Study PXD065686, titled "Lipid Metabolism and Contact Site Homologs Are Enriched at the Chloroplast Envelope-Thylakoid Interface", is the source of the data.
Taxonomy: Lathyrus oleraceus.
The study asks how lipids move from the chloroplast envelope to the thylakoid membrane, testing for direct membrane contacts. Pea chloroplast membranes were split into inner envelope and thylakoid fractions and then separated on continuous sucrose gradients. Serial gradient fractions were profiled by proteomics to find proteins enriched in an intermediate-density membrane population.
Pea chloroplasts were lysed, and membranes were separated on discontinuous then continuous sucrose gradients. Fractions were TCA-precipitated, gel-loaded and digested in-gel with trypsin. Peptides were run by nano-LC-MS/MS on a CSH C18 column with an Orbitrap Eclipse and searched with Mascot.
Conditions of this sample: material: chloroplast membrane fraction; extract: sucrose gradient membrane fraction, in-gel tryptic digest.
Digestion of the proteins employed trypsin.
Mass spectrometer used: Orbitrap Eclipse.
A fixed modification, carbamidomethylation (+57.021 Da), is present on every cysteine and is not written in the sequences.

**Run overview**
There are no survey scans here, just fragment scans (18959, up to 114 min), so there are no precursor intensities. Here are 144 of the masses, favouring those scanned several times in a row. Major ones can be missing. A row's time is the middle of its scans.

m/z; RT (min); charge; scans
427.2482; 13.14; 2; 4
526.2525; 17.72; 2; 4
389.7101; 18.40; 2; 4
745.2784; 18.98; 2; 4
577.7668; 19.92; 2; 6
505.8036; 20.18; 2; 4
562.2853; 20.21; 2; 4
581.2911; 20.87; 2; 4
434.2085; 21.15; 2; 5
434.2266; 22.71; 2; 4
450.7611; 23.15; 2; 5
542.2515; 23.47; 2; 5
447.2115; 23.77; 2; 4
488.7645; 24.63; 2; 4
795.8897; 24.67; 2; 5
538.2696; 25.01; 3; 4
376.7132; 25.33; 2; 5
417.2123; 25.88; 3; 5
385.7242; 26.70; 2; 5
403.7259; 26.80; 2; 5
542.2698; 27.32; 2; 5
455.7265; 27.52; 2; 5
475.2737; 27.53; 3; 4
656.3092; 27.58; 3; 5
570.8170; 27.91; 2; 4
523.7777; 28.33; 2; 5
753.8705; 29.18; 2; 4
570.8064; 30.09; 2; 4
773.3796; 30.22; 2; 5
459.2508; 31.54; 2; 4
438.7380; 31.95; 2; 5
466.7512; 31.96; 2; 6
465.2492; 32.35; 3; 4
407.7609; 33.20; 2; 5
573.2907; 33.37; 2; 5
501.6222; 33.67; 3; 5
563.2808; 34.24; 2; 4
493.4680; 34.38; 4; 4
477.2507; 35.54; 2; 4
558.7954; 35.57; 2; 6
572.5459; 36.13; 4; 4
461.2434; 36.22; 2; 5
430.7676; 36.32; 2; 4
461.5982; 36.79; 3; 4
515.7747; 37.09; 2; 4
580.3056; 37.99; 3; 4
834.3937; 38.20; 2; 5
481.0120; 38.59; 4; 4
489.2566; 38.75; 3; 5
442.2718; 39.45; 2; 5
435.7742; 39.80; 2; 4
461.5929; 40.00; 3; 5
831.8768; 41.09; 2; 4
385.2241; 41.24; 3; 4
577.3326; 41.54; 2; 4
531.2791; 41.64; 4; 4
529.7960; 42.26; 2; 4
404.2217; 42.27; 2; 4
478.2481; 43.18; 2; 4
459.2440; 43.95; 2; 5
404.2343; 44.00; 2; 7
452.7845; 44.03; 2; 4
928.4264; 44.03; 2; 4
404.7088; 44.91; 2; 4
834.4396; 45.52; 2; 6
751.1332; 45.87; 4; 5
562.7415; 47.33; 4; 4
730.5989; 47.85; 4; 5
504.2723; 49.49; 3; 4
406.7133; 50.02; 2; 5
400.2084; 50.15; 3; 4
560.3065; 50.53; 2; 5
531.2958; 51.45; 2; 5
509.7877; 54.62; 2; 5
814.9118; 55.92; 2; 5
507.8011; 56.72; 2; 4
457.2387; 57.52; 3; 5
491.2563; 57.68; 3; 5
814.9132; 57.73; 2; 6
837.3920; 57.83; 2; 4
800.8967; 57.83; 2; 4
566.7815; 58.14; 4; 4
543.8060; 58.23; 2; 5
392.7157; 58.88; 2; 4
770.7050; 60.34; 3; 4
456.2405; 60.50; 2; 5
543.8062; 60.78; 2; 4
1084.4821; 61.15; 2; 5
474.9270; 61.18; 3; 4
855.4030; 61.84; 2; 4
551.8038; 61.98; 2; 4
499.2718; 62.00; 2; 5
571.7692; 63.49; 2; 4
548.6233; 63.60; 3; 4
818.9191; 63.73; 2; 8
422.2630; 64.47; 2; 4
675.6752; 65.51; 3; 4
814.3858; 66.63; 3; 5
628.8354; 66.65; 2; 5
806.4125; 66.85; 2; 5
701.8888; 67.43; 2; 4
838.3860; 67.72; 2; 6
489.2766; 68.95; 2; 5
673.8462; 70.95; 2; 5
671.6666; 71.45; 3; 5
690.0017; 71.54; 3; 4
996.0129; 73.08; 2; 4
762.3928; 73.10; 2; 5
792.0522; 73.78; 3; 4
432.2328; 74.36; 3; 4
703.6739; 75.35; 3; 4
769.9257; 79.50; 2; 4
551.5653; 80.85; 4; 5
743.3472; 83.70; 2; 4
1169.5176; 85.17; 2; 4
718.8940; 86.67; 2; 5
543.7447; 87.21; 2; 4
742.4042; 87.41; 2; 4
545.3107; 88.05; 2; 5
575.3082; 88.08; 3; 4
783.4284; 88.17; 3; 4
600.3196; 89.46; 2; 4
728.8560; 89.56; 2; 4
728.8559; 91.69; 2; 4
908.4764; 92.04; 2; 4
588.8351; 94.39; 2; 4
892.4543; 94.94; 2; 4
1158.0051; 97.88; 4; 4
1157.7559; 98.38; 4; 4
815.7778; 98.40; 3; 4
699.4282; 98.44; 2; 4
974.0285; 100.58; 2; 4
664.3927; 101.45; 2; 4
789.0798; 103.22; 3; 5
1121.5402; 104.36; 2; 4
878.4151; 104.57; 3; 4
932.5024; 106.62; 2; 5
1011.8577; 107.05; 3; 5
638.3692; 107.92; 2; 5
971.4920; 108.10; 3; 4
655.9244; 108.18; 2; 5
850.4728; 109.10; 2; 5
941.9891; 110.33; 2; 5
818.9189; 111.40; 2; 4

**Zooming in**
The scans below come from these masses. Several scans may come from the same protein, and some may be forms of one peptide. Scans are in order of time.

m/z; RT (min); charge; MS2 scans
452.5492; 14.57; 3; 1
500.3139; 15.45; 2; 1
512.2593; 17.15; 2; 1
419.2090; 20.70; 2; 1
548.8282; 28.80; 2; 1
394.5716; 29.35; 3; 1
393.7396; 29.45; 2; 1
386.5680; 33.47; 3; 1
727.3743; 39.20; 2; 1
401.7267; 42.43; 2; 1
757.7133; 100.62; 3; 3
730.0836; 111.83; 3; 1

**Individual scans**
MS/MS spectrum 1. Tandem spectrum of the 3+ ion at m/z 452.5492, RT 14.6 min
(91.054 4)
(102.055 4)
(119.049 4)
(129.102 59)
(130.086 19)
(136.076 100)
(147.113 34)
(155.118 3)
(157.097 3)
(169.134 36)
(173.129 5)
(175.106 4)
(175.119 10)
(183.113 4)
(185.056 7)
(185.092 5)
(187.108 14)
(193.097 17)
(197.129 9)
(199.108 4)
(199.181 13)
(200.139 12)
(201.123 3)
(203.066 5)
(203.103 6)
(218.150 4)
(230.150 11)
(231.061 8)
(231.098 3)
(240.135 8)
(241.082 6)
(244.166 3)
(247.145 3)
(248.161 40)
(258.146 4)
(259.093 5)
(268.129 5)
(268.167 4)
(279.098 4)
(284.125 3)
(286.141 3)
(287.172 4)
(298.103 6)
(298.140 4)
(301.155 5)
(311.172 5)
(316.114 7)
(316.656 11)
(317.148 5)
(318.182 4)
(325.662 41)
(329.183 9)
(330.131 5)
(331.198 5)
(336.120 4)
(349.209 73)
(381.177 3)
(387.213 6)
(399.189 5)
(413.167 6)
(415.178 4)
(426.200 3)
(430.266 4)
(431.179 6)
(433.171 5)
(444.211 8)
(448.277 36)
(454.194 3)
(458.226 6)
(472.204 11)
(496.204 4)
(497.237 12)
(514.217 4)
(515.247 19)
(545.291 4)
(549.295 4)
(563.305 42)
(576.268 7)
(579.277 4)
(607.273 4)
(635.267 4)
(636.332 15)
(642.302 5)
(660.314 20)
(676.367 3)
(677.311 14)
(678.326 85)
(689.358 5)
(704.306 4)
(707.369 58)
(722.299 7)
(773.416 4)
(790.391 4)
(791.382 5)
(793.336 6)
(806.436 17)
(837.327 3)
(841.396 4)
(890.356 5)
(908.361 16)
Shortlist: {"AKEEGYDDVTTK": 0.99}
Source protein: Lipocalin/cytosolic fatty-acid binding domain-containing protein (KIW84_040232, A0A9D4X6Z1)
Interpreted peaks: 102.06 -> imm E; 129.10 -> y1-18; 130.09 -> y1-17; 136.08 -> imm Y; 147.11 -> y1; 173.13 -> int VT-28; 175.11 -> y3(2+); 183.11 -> b2-17; 185.09 -> int TT-18; 200.14 -> b2; 201.12 -> int VT; 203.07 -> int DD-28; 203.10 -> int TT; 230.15 -> y2-18; 231.06 -> int DD; 231.10 -> int EE-28; 240.14 -> int KE-18; 241.08 -> int EE-18; 248.16 -> y2; 258.15 -> int KE; 259.09 -> int EE; 279.10 -> int YD; 298.10 -> int EEG-18; 311.17 -> b3-18; 316.11 -> int EEG; 329.18 -> b3; 330.13 -> int DDV; 331.20 -> y3-18; 336.12 -> int GYD; 349.21 -> y3; 430.27 -> y4-18; 431.18 -> int DDVT; 444.21 -> int KEEG; 448.28 -> y4; 458.23 -> b4; 497.24 -> b5-18; 515.25 -> b5; 545.29 -> y5-18; 563.31 -> y5; 660.31 -> y6-18; 678.33 -> y6; 793.34 -> b7; 841.40 -> y7; 890.36 -> b8-18; 908.36 -> b8

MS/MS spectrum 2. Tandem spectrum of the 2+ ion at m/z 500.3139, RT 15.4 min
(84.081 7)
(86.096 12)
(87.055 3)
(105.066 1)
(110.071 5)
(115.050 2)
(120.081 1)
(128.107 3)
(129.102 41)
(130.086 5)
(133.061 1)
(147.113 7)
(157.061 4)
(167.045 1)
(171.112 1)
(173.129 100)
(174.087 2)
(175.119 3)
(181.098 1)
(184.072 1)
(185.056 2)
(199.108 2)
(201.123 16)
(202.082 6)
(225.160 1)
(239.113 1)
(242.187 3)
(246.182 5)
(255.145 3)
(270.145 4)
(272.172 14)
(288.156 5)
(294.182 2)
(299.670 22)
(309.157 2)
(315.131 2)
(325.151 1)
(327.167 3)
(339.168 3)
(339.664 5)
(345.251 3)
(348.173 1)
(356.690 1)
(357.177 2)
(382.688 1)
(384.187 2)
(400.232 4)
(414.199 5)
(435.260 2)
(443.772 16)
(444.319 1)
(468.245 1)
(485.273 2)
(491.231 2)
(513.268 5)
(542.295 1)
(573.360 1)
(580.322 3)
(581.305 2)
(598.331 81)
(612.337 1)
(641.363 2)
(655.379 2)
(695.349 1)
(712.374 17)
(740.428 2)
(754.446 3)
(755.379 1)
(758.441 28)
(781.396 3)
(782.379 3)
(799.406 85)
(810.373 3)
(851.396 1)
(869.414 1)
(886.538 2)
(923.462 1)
Shortlist: {"LKGQEVVVK": 0.99}
Source protein: Protein ACTIVITY OF BC1 COMPLEX KINASE 8 (KIW84_052102, A0A9D4WR81)
Interpreted peaks: 84.08 -> imm K-17; 86.10 -> imm L/I; 129.10 -> y1-18; 130.09 -> y1-17; 147.11 -> y1; 225.16 -> b2-17; 242.19 -> b2; 246.18 -> y2; 270.15 -> b5-17(2+); 345.25 -> y3; 435.26 -> y8-17(2+); 443.77 -> y8(2+); 444.32 -> y4; 573.36 -> y5; 655.38 -> b6; 740.43 -> y7-18; 754.45 -> b7; 758.44 -> y7; 886.54 -> y8

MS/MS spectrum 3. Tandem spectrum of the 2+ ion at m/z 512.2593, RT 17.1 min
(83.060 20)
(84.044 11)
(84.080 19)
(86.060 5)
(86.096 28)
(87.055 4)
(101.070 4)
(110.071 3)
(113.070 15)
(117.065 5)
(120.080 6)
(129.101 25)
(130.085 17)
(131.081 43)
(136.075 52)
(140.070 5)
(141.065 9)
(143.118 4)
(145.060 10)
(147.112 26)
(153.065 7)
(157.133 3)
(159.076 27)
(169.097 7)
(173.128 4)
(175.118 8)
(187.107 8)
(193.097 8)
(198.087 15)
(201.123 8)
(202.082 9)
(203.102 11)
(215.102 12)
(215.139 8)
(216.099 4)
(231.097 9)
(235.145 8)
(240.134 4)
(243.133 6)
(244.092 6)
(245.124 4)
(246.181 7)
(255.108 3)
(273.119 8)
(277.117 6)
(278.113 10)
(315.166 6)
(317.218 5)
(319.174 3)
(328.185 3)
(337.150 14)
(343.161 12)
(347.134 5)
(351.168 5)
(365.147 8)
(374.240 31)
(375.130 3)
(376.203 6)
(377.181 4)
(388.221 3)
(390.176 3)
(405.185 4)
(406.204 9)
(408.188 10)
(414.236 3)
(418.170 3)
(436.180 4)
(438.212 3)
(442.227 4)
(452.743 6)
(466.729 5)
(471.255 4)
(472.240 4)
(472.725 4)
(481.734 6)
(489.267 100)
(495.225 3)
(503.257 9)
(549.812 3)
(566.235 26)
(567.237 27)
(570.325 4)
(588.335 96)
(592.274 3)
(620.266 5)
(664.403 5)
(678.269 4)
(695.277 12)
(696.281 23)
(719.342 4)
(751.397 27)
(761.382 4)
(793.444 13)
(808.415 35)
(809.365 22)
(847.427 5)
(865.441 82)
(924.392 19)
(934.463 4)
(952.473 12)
Shortlist: {"ASGGYVN[+0.9840]GAVK": 0.99}
Source protein: Protein ACTIVITY OF BC1 COMPLEX KINASE 8 (KIW84_052102, A0A9D4WR81)
Interpreted peaks: 84.08 -> imm K-17; 117.07 -> int SG-28; 129.10 -> y1-18; 130.09 -> y1-17; 131.08 -> a2; 136.08 -> imm Y; 141.07 -> b2-18; 145.06 -> int SG; 147.11 -> y1; 159.08 -> b2; 187.11 -> int VN[+0.9840]-28; 198.09 -> b3-18; 202.08 -> int SGG; 215.10 -> int VN[+0.9840]; 216.10 -> b3; 244.09 -> int N[+0.9840]GA; 245.12 -> a4; 246.18 -> y2; 255.11 -> b4-18; 273.12 -> b4; 278.11 -> int GGY; 317.22 -> y3; 343.16 -> int VN[+0.9840]GA; 365.15 -> int SGGY; 374.24 -> y4; 376.20 -> y7(2+); 377.18 -> int GGYV; 408.19 -> a5; 418.17 -> b5-18; 436.18 -> b5; 472.24 -> y5-17; 489.27 -> y5; 503.26 -> precursor-18(2+); 588.34 -> y6; 751.40 -> y7; 808.42 -> y8; 865.44 -> y9; 934.46 -> y10-18; 952.47 -> y10

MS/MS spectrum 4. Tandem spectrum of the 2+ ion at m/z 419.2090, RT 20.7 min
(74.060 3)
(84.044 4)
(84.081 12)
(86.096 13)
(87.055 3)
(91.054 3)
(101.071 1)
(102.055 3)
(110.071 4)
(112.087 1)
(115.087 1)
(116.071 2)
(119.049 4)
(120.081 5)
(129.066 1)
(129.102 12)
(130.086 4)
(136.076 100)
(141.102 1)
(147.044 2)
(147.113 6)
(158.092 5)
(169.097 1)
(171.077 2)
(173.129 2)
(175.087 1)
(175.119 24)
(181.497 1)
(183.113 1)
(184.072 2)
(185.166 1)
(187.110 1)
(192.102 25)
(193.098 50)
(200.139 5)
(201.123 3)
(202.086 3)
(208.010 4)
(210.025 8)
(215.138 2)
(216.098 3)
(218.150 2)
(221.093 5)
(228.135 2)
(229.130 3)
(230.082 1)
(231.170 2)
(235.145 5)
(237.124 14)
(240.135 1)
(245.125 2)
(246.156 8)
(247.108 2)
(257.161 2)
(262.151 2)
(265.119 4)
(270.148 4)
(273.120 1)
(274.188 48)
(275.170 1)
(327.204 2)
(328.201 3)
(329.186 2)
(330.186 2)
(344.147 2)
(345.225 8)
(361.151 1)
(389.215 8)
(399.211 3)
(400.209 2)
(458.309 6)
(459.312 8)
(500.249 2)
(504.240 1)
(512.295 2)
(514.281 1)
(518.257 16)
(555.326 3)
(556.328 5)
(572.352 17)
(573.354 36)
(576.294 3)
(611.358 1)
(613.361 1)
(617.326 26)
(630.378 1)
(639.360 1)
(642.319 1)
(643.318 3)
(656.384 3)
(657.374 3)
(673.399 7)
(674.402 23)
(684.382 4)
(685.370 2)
Shortlist: {"GYVEDVR": 0.98}
Source protein: Signal peptidase complex subunit 2 (KIW84_021167, A0A9D5B9L4)
Interpreted peaks: 84.04 -> imm E-18; 102.06 -> imm E; 112.09 -> imm R-17; 136.08 -> imm Y; 158.09 -> y1-17; 175.12 -> y1; 193.10 -> a2; 221.09 -> b2; 257.16 -> y2-17; 274.19 -> y2; 344.15 -> int VED; 389.22 -> y3; 500.25 -> y4-18; 518.26 -> y4; 617.33 -> y5
Looks chimeric with: YTNLVAR (2+), giving 246.16 -> y2; 265.12 -> b2; 345.23 -> y3; 458.31 -> y4; 572.35 -> y5; 673.40 -> y6

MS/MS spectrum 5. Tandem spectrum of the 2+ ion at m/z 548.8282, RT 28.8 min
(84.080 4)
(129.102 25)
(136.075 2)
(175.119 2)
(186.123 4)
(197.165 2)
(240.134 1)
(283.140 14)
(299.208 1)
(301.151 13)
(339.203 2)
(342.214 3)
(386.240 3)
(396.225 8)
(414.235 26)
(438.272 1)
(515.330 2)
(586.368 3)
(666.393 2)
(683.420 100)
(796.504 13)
Shortlist: {"DGKIPAAVVAR": 0.99}
Source protein: Protein RETICULATA-RELATED 4 (KIW84_073881, A0A9D4VSL0)
Interpreted peaks: 84.08 -> imm K-17; 175.12 -> y1; 186.12 -> int GK; 240.13 -> int PAA; 283.14 -> b3-18; 299.21 -> int GKI; 301.15 -> b3; 339.20 -> int PAAV; 342.21 -> y7(2+); 386.24 -> a4; 396.23 -> b4-18; 414.24 -> b4; 438.27 -> int PAAVV; 515.33 -> y5; 586.37 -> y6; 666.39 -> y7-17; 683.42 -> y7; 796.50 -> y8

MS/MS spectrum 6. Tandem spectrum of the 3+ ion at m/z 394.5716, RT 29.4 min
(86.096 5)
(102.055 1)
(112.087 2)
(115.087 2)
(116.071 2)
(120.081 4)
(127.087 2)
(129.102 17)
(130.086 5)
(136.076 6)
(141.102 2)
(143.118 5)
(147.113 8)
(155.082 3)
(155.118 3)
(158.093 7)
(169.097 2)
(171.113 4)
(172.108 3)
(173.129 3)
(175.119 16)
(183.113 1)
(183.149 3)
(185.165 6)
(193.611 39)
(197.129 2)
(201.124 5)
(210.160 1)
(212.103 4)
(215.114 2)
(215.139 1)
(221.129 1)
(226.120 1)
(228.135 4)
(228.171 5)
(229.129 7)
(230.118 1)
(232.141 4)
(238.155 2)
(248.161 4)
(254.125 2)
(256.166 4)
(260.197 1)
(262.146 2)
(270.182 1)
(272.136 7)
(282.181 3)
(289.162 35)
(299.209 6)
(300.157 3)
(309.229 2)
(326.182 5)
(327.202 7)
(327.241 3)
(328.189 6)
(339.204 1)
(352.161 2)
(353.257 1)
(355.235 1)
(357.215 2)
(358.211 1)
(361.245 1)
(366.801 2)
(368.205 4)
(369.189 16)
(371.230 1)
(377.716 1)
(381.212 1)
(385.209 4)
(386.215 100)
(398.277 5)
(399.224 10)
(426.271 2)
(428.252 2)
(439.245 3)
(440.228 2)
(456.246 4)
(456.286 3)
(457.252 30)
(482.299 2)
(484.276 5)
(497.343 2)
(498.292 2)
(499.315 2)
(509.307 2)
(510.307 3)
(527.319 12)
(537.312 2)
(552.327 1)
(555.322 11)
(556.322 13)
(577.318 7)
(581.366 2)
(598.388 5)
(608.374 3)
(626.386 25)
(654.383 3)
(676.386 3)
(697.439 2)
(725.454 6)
Shortlist: {"VKVEVAVAPGGR": 0.90, "VKVEAVVAPGGR": 0.05}
Two adjacent residues could be the other way round.
Source protein: Protein ACTIVITY OF BC1 COMPLEX KINASE 8 (KIW84_052102, A0A9D4WR81)
Interpreted peaks (first sequence): 102.06 -> imm E; 112.09 -> imm R-17; 127.09 -> int PG-28; 141.10 -> int AP-28; 143.12 -> int VA-28; 155.08 -> int PG; 155.12 -> b3-18(2+); 158.09 -> y1-17; 169.10 -> int AP; 171.11 -> int VA; 175.12 -> y1; 193.61 -> y4(2+); 210.16 -> b2-18; 212.10 -> int PGG; 215.11 -> y2-17; 226.12 -> int APG; 228.17 -> b2; 229.13 -> y5(2+); 232.14 -> y2; 270.18 -> int VAV; 272.14 -> y3-17; 289.16 -> y3; 300.16 -> int EVA; 309.23 -> b3-18; 327.24 -> b3; 328.19 -> int VEV; 339.20 -> int AVAP; 357.22 -> int KVE; 368.21 -> y4-18; 369.19 -> y4-17; 386.22 -> y4; 399.22 -> int VEVA; 440.23 -> y5-17; 456.29 -> b4; 457.25 -> y5; 556.32 -> y6; 608.37 -> b6-18; 626.39 -> b6; 725.45 -> b7

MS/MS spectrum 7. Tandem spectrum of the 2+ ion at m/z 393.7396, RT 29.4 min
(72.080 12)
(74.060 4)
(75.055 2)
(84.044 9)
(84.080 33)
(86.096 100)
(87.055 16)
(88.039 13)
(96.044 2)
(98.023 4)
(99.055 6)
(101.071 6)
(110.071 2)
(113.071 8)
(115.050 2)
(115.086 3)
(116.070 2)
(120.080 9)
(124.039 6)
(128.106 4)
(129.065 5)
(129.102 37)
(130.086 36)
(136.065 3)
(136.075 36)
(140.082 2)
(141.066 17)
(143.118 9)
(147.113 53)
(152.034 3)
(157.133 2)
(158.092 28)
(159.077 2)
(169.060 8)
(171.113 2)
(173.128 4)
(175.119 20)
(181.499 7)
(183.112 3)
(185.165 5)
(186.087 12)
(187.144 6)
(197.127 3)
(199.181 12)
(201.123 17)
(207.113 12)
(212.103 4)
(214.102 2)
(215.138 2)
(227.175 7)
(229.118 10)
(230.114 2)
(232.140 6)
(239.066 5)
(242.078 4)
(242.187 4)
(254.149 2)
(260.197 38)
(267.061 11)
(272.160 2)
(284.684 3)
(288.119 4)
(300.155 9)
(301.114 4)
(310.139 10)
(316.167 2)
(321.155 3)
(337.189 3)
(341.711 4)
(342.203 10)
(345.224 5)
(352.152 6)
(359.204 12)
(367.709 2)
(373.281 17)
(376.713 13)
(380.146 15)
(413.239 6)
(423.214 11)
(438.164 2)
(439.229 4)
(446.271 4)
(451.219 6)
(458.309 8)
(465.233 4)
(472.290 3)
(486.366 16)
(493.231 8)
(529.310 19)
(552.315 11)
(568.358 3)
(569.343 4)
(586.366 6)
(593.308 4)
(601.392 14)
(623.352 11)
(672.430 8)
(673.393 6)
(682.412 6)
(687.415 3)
Shortlist: {"NADIIIK": 0.99}
Source protein: Phosphoribulokinase/uridine kinase domain-containing protein (KIW84_032114, A0A9D4XU28)
Interpreted peaks: 84.08 -> imm K-17; 86.10 -> imm L/I; 87.06 -> a1; 88.04 -> imm D; 129.10 -> y1-18; 130.09 -> y1-17; 147.11 -> y1; 158.09 -> a2; 169.06 -> b2-17; 186.09 -> b2; 242.19 -> y2-18; 260.20 -> y2; 300.16 -> int ADI; 301.11 -> b3; 342.20 -> int DII; 373.28 -> y3; 413.24 -> int ADII; 486.37 -> y4; 601.39 -> y5; 672.43 -> y6

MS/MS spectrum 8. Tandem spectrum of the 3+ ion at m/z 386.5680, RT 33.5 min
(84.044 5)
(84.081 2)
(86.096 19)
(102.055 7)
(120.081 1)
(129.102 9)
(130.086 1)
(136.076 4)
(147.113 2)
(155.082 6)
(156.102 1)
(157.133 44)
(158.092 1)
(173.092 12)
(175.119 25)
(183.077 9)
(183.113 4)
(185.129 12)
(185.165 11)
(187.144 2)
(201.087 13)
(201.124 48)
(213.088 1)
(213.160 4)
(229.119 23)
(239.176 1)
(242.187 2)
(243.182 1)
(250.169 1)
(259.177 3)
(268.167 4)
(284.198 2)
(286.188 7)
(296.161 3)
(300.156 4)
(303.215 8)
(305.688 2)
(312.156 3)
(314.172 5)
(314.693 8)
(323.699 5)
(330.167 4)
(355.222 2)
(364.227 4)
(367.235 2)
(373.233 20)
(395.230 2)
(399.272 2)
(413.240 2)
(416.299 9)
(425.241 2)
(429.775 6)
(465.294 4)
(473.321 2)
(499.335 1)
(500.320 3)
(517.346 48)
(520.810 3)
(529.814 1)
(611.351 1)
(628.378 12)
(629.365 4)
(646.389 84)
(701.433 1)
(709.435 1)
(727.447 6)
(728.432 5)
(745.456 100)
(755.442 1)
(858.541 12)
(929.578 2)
Shortlist: {"VEAIVETIKR": 0.99}
Source protein: ATP synthase epsilon chain, chloroplastic (atpE, P05039)
Interpreted peaks: 84.04 -> imm E-18; 84.08 -> imm K-17; 86.10 -> imm L/I; 102.06 -> imm E; 157.13 -> int AI-28; 158.09 -> y1-17; 173.09 -> int EA-28; 175.12 -> y1; 183.08 -> int EA-18; 185.13 -> int AI; 185.17 -> int IV-28; 201.09 -> int EA; 201.12 -> a2; 213.16 -> int IV; 229.12 -> b2; 242.19 -> int IK; 250.17 -> y4-18(2+); 259.18 -> y4(2+); 284.20 -> int AIV; 286.19 -> y2-17; 296.16 -> int EAI-18; 300.16 -> b3; 303.22 -> y2; 312.16 -> int VET-18; 314.17 -> int EAI; 314.69 -> y5-18(2+); 323.70 -> y5(2+); 330.17 -> int VET; 364.23 -> y6-18(2+); 373.23 -> y6(2+); 395.23 -> b4-18; 399.27 -> y3-17; 413.24 -> b4; 416.30 -> y3; 429.78 -> y7(2+); 465.29 -> y8(2+); 499.34 -> y4-18; 500.32 -> y4-17; 517.35 -> y4; 520.81 -> y9-18(2+); 529.81 -> y9(2+); 628.38 -> y5-18; 629.37 -> y5-17; 646.39 -> y5; 727.45 -> y6-18; 728.43 -> y6-17; 745.46 -> y6; 858.54 -> y7; 929.58 -> y8

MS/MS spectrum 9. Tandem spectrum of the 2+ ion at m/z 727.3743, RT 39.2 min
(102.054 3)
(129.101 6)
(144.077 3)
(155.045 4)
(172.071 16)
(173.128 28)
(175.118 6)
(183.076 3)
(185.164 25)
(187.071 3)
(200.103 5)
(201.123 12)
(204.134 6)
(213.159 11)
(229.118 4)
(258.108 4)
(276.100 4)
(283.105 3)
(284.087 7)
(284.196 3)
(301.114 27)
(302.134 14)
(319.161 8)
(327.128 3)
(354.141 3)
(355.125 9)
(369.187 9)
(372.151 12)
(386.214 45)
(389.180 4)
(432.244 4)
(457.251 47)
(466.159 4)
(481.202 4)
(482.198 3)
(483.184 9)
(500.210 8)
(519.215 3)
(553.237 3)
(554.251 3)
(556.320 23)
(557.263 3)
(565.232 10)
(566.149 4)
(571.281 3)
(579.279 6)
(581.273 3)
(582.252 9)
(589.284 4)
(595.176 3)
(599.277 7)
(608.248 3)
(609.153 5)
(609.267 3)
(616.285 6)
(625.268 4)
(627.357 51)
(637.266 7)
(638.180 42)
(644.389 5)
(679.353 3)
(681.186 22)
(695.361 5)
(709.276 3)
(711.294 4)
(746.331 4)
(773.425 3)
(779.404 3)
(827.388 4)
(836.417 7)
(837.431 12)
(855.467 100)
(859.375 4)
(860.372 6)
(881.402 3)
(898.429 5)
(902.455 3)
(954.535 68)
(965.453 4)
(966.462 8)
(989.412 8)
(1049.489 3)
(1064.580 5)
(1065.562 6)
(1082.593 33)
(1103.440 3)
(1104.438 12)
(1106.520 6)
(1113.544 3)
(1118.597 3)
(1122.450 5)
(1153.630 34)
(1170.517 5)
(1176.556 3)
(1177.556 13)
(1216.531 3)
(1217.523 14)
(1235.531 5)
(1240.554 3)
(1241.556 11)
Shortlist: {"NGEAQVEVAVAPGGR": 0.99}
Source protein: a variant or close relative of Protein ACTIVITY OF BC1 COMPLEX KINASE 8 (KIW84_052102, A0A9D4WR81)
Interpreted peaks: 102.05 -> imm E; 144.08 -> a2; 155.05 -> b2-17; 172.07 -> b2; 175.12 -> y1; 187.07 -> int GE; 200.10 -> int AQ; 201.12 -> int VE-28; 229.12 -> int VE; 258.11 -> int GEA; 283.11 -> b3-18; 284.09 -> b3-17; 301.11 -> b3; 354.14 -> b4-18; 355.13 -> b4-17; 369.19 -> y4-17; 372.15 -> b4; 386.21 -> y4; 457.25 -> y5; 482.20 -> b5-18; 483.18 -> b5-17; 500.21 -> b5; 556.32 -> y6; 571.28 -> a6; 581.27 -> b6-18; 582.25 -> b6-17; 599.28 -> b6; 627.36 -> y7; 711.29 -> b7-17; 827.39 -> b8; 855.47 -> y9; 881.40 -> b9-17; 898.43 -> b9; 954.54 -> y10; 1064.58 -> y11-18; 1065.56 -> y11-17; 1082.59 -> y11; 1153.63 -> y12

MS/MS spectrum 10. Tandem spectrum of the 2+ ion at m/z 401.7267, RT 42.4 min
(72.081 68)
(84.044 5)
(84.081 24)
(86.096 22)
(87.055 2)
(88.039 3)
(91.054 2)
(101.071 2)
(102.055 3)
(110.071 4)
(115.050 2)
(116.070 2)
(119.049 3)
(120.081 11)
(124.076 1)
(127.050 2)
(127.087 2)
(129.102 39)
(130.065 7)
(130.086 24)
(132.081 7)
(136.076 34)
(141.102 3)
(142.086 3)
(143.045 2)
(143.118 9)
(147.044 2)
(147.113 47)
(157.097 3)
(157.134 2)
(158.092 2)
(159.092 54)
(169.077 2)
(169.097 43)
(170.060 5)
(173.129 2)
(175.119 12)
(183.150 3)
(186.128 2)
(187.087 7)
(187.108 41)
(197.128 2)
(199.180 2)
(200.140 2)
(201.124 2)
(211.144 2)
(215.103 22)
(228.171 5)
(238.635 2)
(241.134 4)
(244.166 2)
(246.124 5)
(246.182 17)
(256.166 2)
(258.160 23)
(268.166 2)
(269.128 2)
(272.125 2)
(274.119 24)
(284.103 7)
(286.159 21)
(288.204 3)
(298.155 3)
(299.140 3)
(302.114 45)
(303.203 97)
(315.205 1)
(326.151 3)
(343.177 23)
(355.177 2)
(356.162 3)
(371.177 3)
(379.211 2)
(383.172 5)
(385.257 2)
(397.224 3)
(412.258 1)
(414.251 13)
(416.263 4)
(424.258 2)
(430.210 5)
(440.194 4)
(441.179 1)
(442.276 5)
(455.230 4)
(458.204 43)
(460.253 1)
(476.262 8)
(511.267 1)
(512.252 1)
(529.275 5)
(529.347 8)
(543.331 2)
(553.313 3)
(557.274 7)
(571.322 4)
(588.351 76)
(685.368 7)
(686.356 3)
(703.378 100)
Shortlist: {"VDWVGVK": 0.98}
Source protein: NAD(P)-binding domain-containing protein (KIW84_022209, A0A9D4YBX7)
Interpreted peaks: 72.08 -> imm V; 84.08 -> imm K-17; 88.04 -> imm D; 129.10 -> y1-18; 130.09 -> y1-17; 147.11 -> y1; 157.10 -> int VG; 159.09 -> imm W; 187.11 -> a2; 215.10 -> b2; 228.17 -> y2-18; 246.18 -> y2; 256.17 -> int VGV; 274.12 -> int DW-28; 302.11 -> int DW; 303.20 -> y3; 343.18 -> int WVG; 383.17 -> b3-18; 458.20 -> int DWVG; 529.28 -> a5; 557.27 -> b5; 571.32 -> y5-17; 588.35 -> y5; 685.37 -> y6-18; 686.36 -> y6-17; 703.38 -> y6

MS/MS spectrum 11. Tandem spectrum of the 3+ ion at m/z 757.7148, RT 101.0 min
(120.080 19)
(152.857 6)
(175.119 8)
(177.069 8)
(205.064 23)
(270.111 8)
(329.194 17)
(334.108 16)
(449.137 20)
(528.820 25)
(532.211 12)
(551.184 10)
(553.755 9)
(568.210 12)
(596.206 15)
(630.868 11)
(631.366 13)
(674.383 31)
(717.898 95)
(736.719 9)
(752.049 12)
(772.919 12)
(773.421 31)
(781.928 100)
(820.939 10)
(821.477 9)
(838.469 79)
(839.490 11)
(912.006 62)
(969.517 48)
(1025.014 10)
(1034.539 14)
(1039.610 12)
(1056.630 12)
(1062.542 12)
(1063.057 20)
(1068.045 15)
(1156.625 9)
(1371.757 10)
Shortlist: {"M[+15.9949]GEDFLQSSGFPFTIIRPGR": 0.99}
Source protein: NAD(P)-binding domain-containing protein (KIW84_022209, A0A9D4YBX7)
Interpreted peaks: 120.08 -> imm F; 175.12 -> y1; 177.07 -> a2; 205.06 -> b2; 270.11 -> b3-64; 329.19 -> y3; 334.11 -> b3; 449.14 -> b4; 528.82 -> y9(2+); 568.21 -> a5; 596.21 -> b5; 630.87 -> y11(2+); 631.37 -> y11(2+) 13C; 674.38 -> y12(2+); 717.90 -> y13(2+); 752.05 -> precursor-17(3+); 772.92 -> y14-18(2+); 773.42 -> y14-17(2+); 781.93 -> y14(2+); 838.47 -> y15(2+); 912.01 -> y16(2+); 969.52 -> y17(2+); 1039.61 -> y9-17; 1056.63 -> y9; 1062.54 -> y19(2+)

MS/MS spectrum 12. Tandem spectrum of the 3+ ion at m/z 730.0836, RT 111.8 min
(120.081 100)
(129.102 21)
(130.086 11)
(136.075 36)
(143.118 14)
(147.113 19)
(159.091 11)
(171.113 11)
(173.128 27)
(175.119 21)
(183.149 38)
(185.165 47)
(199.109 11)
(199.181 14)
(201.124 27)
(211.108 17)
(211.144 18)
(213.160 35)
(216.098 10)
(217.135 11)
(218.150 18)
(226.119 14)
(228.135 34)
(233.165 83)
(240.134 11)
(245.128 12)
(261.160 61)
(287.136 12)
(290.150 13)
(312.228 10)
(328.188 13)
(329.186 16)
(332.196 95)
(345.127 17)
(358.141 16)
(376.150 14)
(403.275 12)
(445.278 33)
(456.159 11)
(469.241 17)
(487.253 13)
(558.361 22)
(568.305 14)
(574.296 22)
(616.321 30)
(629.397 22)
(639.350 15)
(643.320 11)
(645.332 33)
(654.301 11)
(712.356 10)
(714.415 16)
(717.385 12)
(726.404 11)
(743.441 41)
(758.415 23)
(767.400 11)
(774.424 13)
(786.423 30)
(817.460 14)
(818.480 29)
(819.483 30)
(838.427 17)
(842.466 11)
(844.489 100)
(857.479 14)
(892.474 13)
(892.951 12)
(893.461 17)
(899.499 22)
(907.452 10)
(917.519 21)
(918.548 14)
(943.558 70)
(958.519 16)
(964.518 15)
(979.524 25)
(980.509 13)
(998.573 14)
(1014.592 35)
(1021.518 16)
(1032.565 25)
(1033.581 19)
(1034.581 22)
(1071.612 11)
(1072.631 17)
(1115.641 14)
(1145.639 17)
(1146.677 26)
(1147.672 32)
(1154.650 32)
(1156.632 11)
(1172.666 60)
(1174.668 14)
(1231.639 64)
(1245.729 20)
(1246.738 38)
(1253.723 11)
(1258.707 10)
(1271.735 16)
Shortlist: {"LFAVGTGASLVGTAVTNALINAK": 0.99}
Source protein: Protein RETICULATA-RELATED 4 (KIW84_073881, A0A9D4VSL0)
Interpreted peaks: 120.08 -> imm F; 129.10 -> y1-18; 130.09 -> y1-17; 143.12 -> int AV-28; 147.11 -> y1; 171.11 -> int AV; 185.17 -> int LV-28; 201.12 -> y2-17; 213.16 -> int LV; 216.10 -> int TN; 218.15 -> y2; 228.14 -> int IN; 233.17 -> a2; 261.16 -> b2; 287.14 -> int TNA; 332.20 -> b3; 445.28 -> y4; 558.36 -> y5; 629.40 -> y6; 717.39 -> b8; 743.44 -> y7; 786.42 -> b9-18; 842.47 -> y18-17(2+); 844.49 -> y8; 899.50 -> b10-18; 917.52 -> b10; 943.56 -> y9; 998.57 -> b11-18; 1014.59 -> y10; 1115.64 -> y11; 1154.65 -> y12-18; 1156.63 -> b13-18; 1172.67 -> y12; 1253.72 -> y13-18; 1271.74 -> y13

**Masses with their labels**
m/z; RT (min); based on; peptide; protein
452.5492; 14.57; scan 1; AKEEGYDDVTTK; Lipocalin/cytosolic fatty-acid binding domain-containing protein (A0A9D4X6Z1)
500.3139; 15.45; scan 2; LKGQEVVVK; Protein ACTIVITY OF BC1 COMPLEX KINASE 8 (A0A9D4WR81)
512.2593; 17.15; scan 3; ASGGYVN[+0.9840]GAVK; Protein ACTIVITY OF BC1 COMPLEX KINASE 8 (A0A9D4WR81)
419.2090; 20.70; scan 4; GYVEDVR; Signal peptidase complex subunit 2 (A0A9D5B9L4)
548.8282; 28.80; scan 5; DGKIPAAVVAR; Protein RETICULATA-RELATED 4 (A0A9D4VSL0)
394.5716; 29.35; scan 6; VKVEVAVAPGGR; Protein ACTIVITY OF BC1 COMPLEX KINASE 8 (A0A9D4WR81)
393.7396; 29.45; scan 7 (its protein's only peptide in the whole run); NADIIIK; Phosphoribulokinase/uridine kinase domain-containing protein (A0A9D4XU28) (rests on one peptide)
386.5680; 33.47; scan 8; VEAIVETIKR; atpE
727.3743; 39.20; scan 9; NGEAQVEVAVAPGGR; a variant or close relative of Protein ACTIVITY OF BC1 COMPLEX KINASE 8 (A0A9D4WR81)
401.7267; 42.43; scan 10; VDWVGVK; NAD(P)-binding domain-containing protein (A0A9D4YBX7)
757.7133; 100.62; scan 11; M[+15.9949]GEDFLQSSGFPFTIIRPGR; NAD(P)-binding domain-containing protein (A0A9D4YBX7)
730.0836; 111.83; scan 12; LFAVGTGASLVGTAVTNALINAK; Protein RETICULATA-RELATED 4 (A0A9D4VSL0)

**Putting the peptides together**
- Scans 2, 3, 6 and 9: 4 peptides of Protein ACTIVITY OF BC1 COMPLEX KINASE 8 (KIW84_052102, A0A9D4WR81) or of its close relatives.
- Scans 5 and 12: 2 peptides of Protein RETICULATA-RELATED 4 (KIW84_073881, A0A9D4VSL0). These scans cover residues 128-138 and 273-295 of its 382 residues.
- Scans 10 and 11: 2 peptides of NAD(P)-binding domain-containing protein (KIW84_022209, A0A9D4YBX7). These scans cover residues 173-179 and 222-241 of its 328 residues.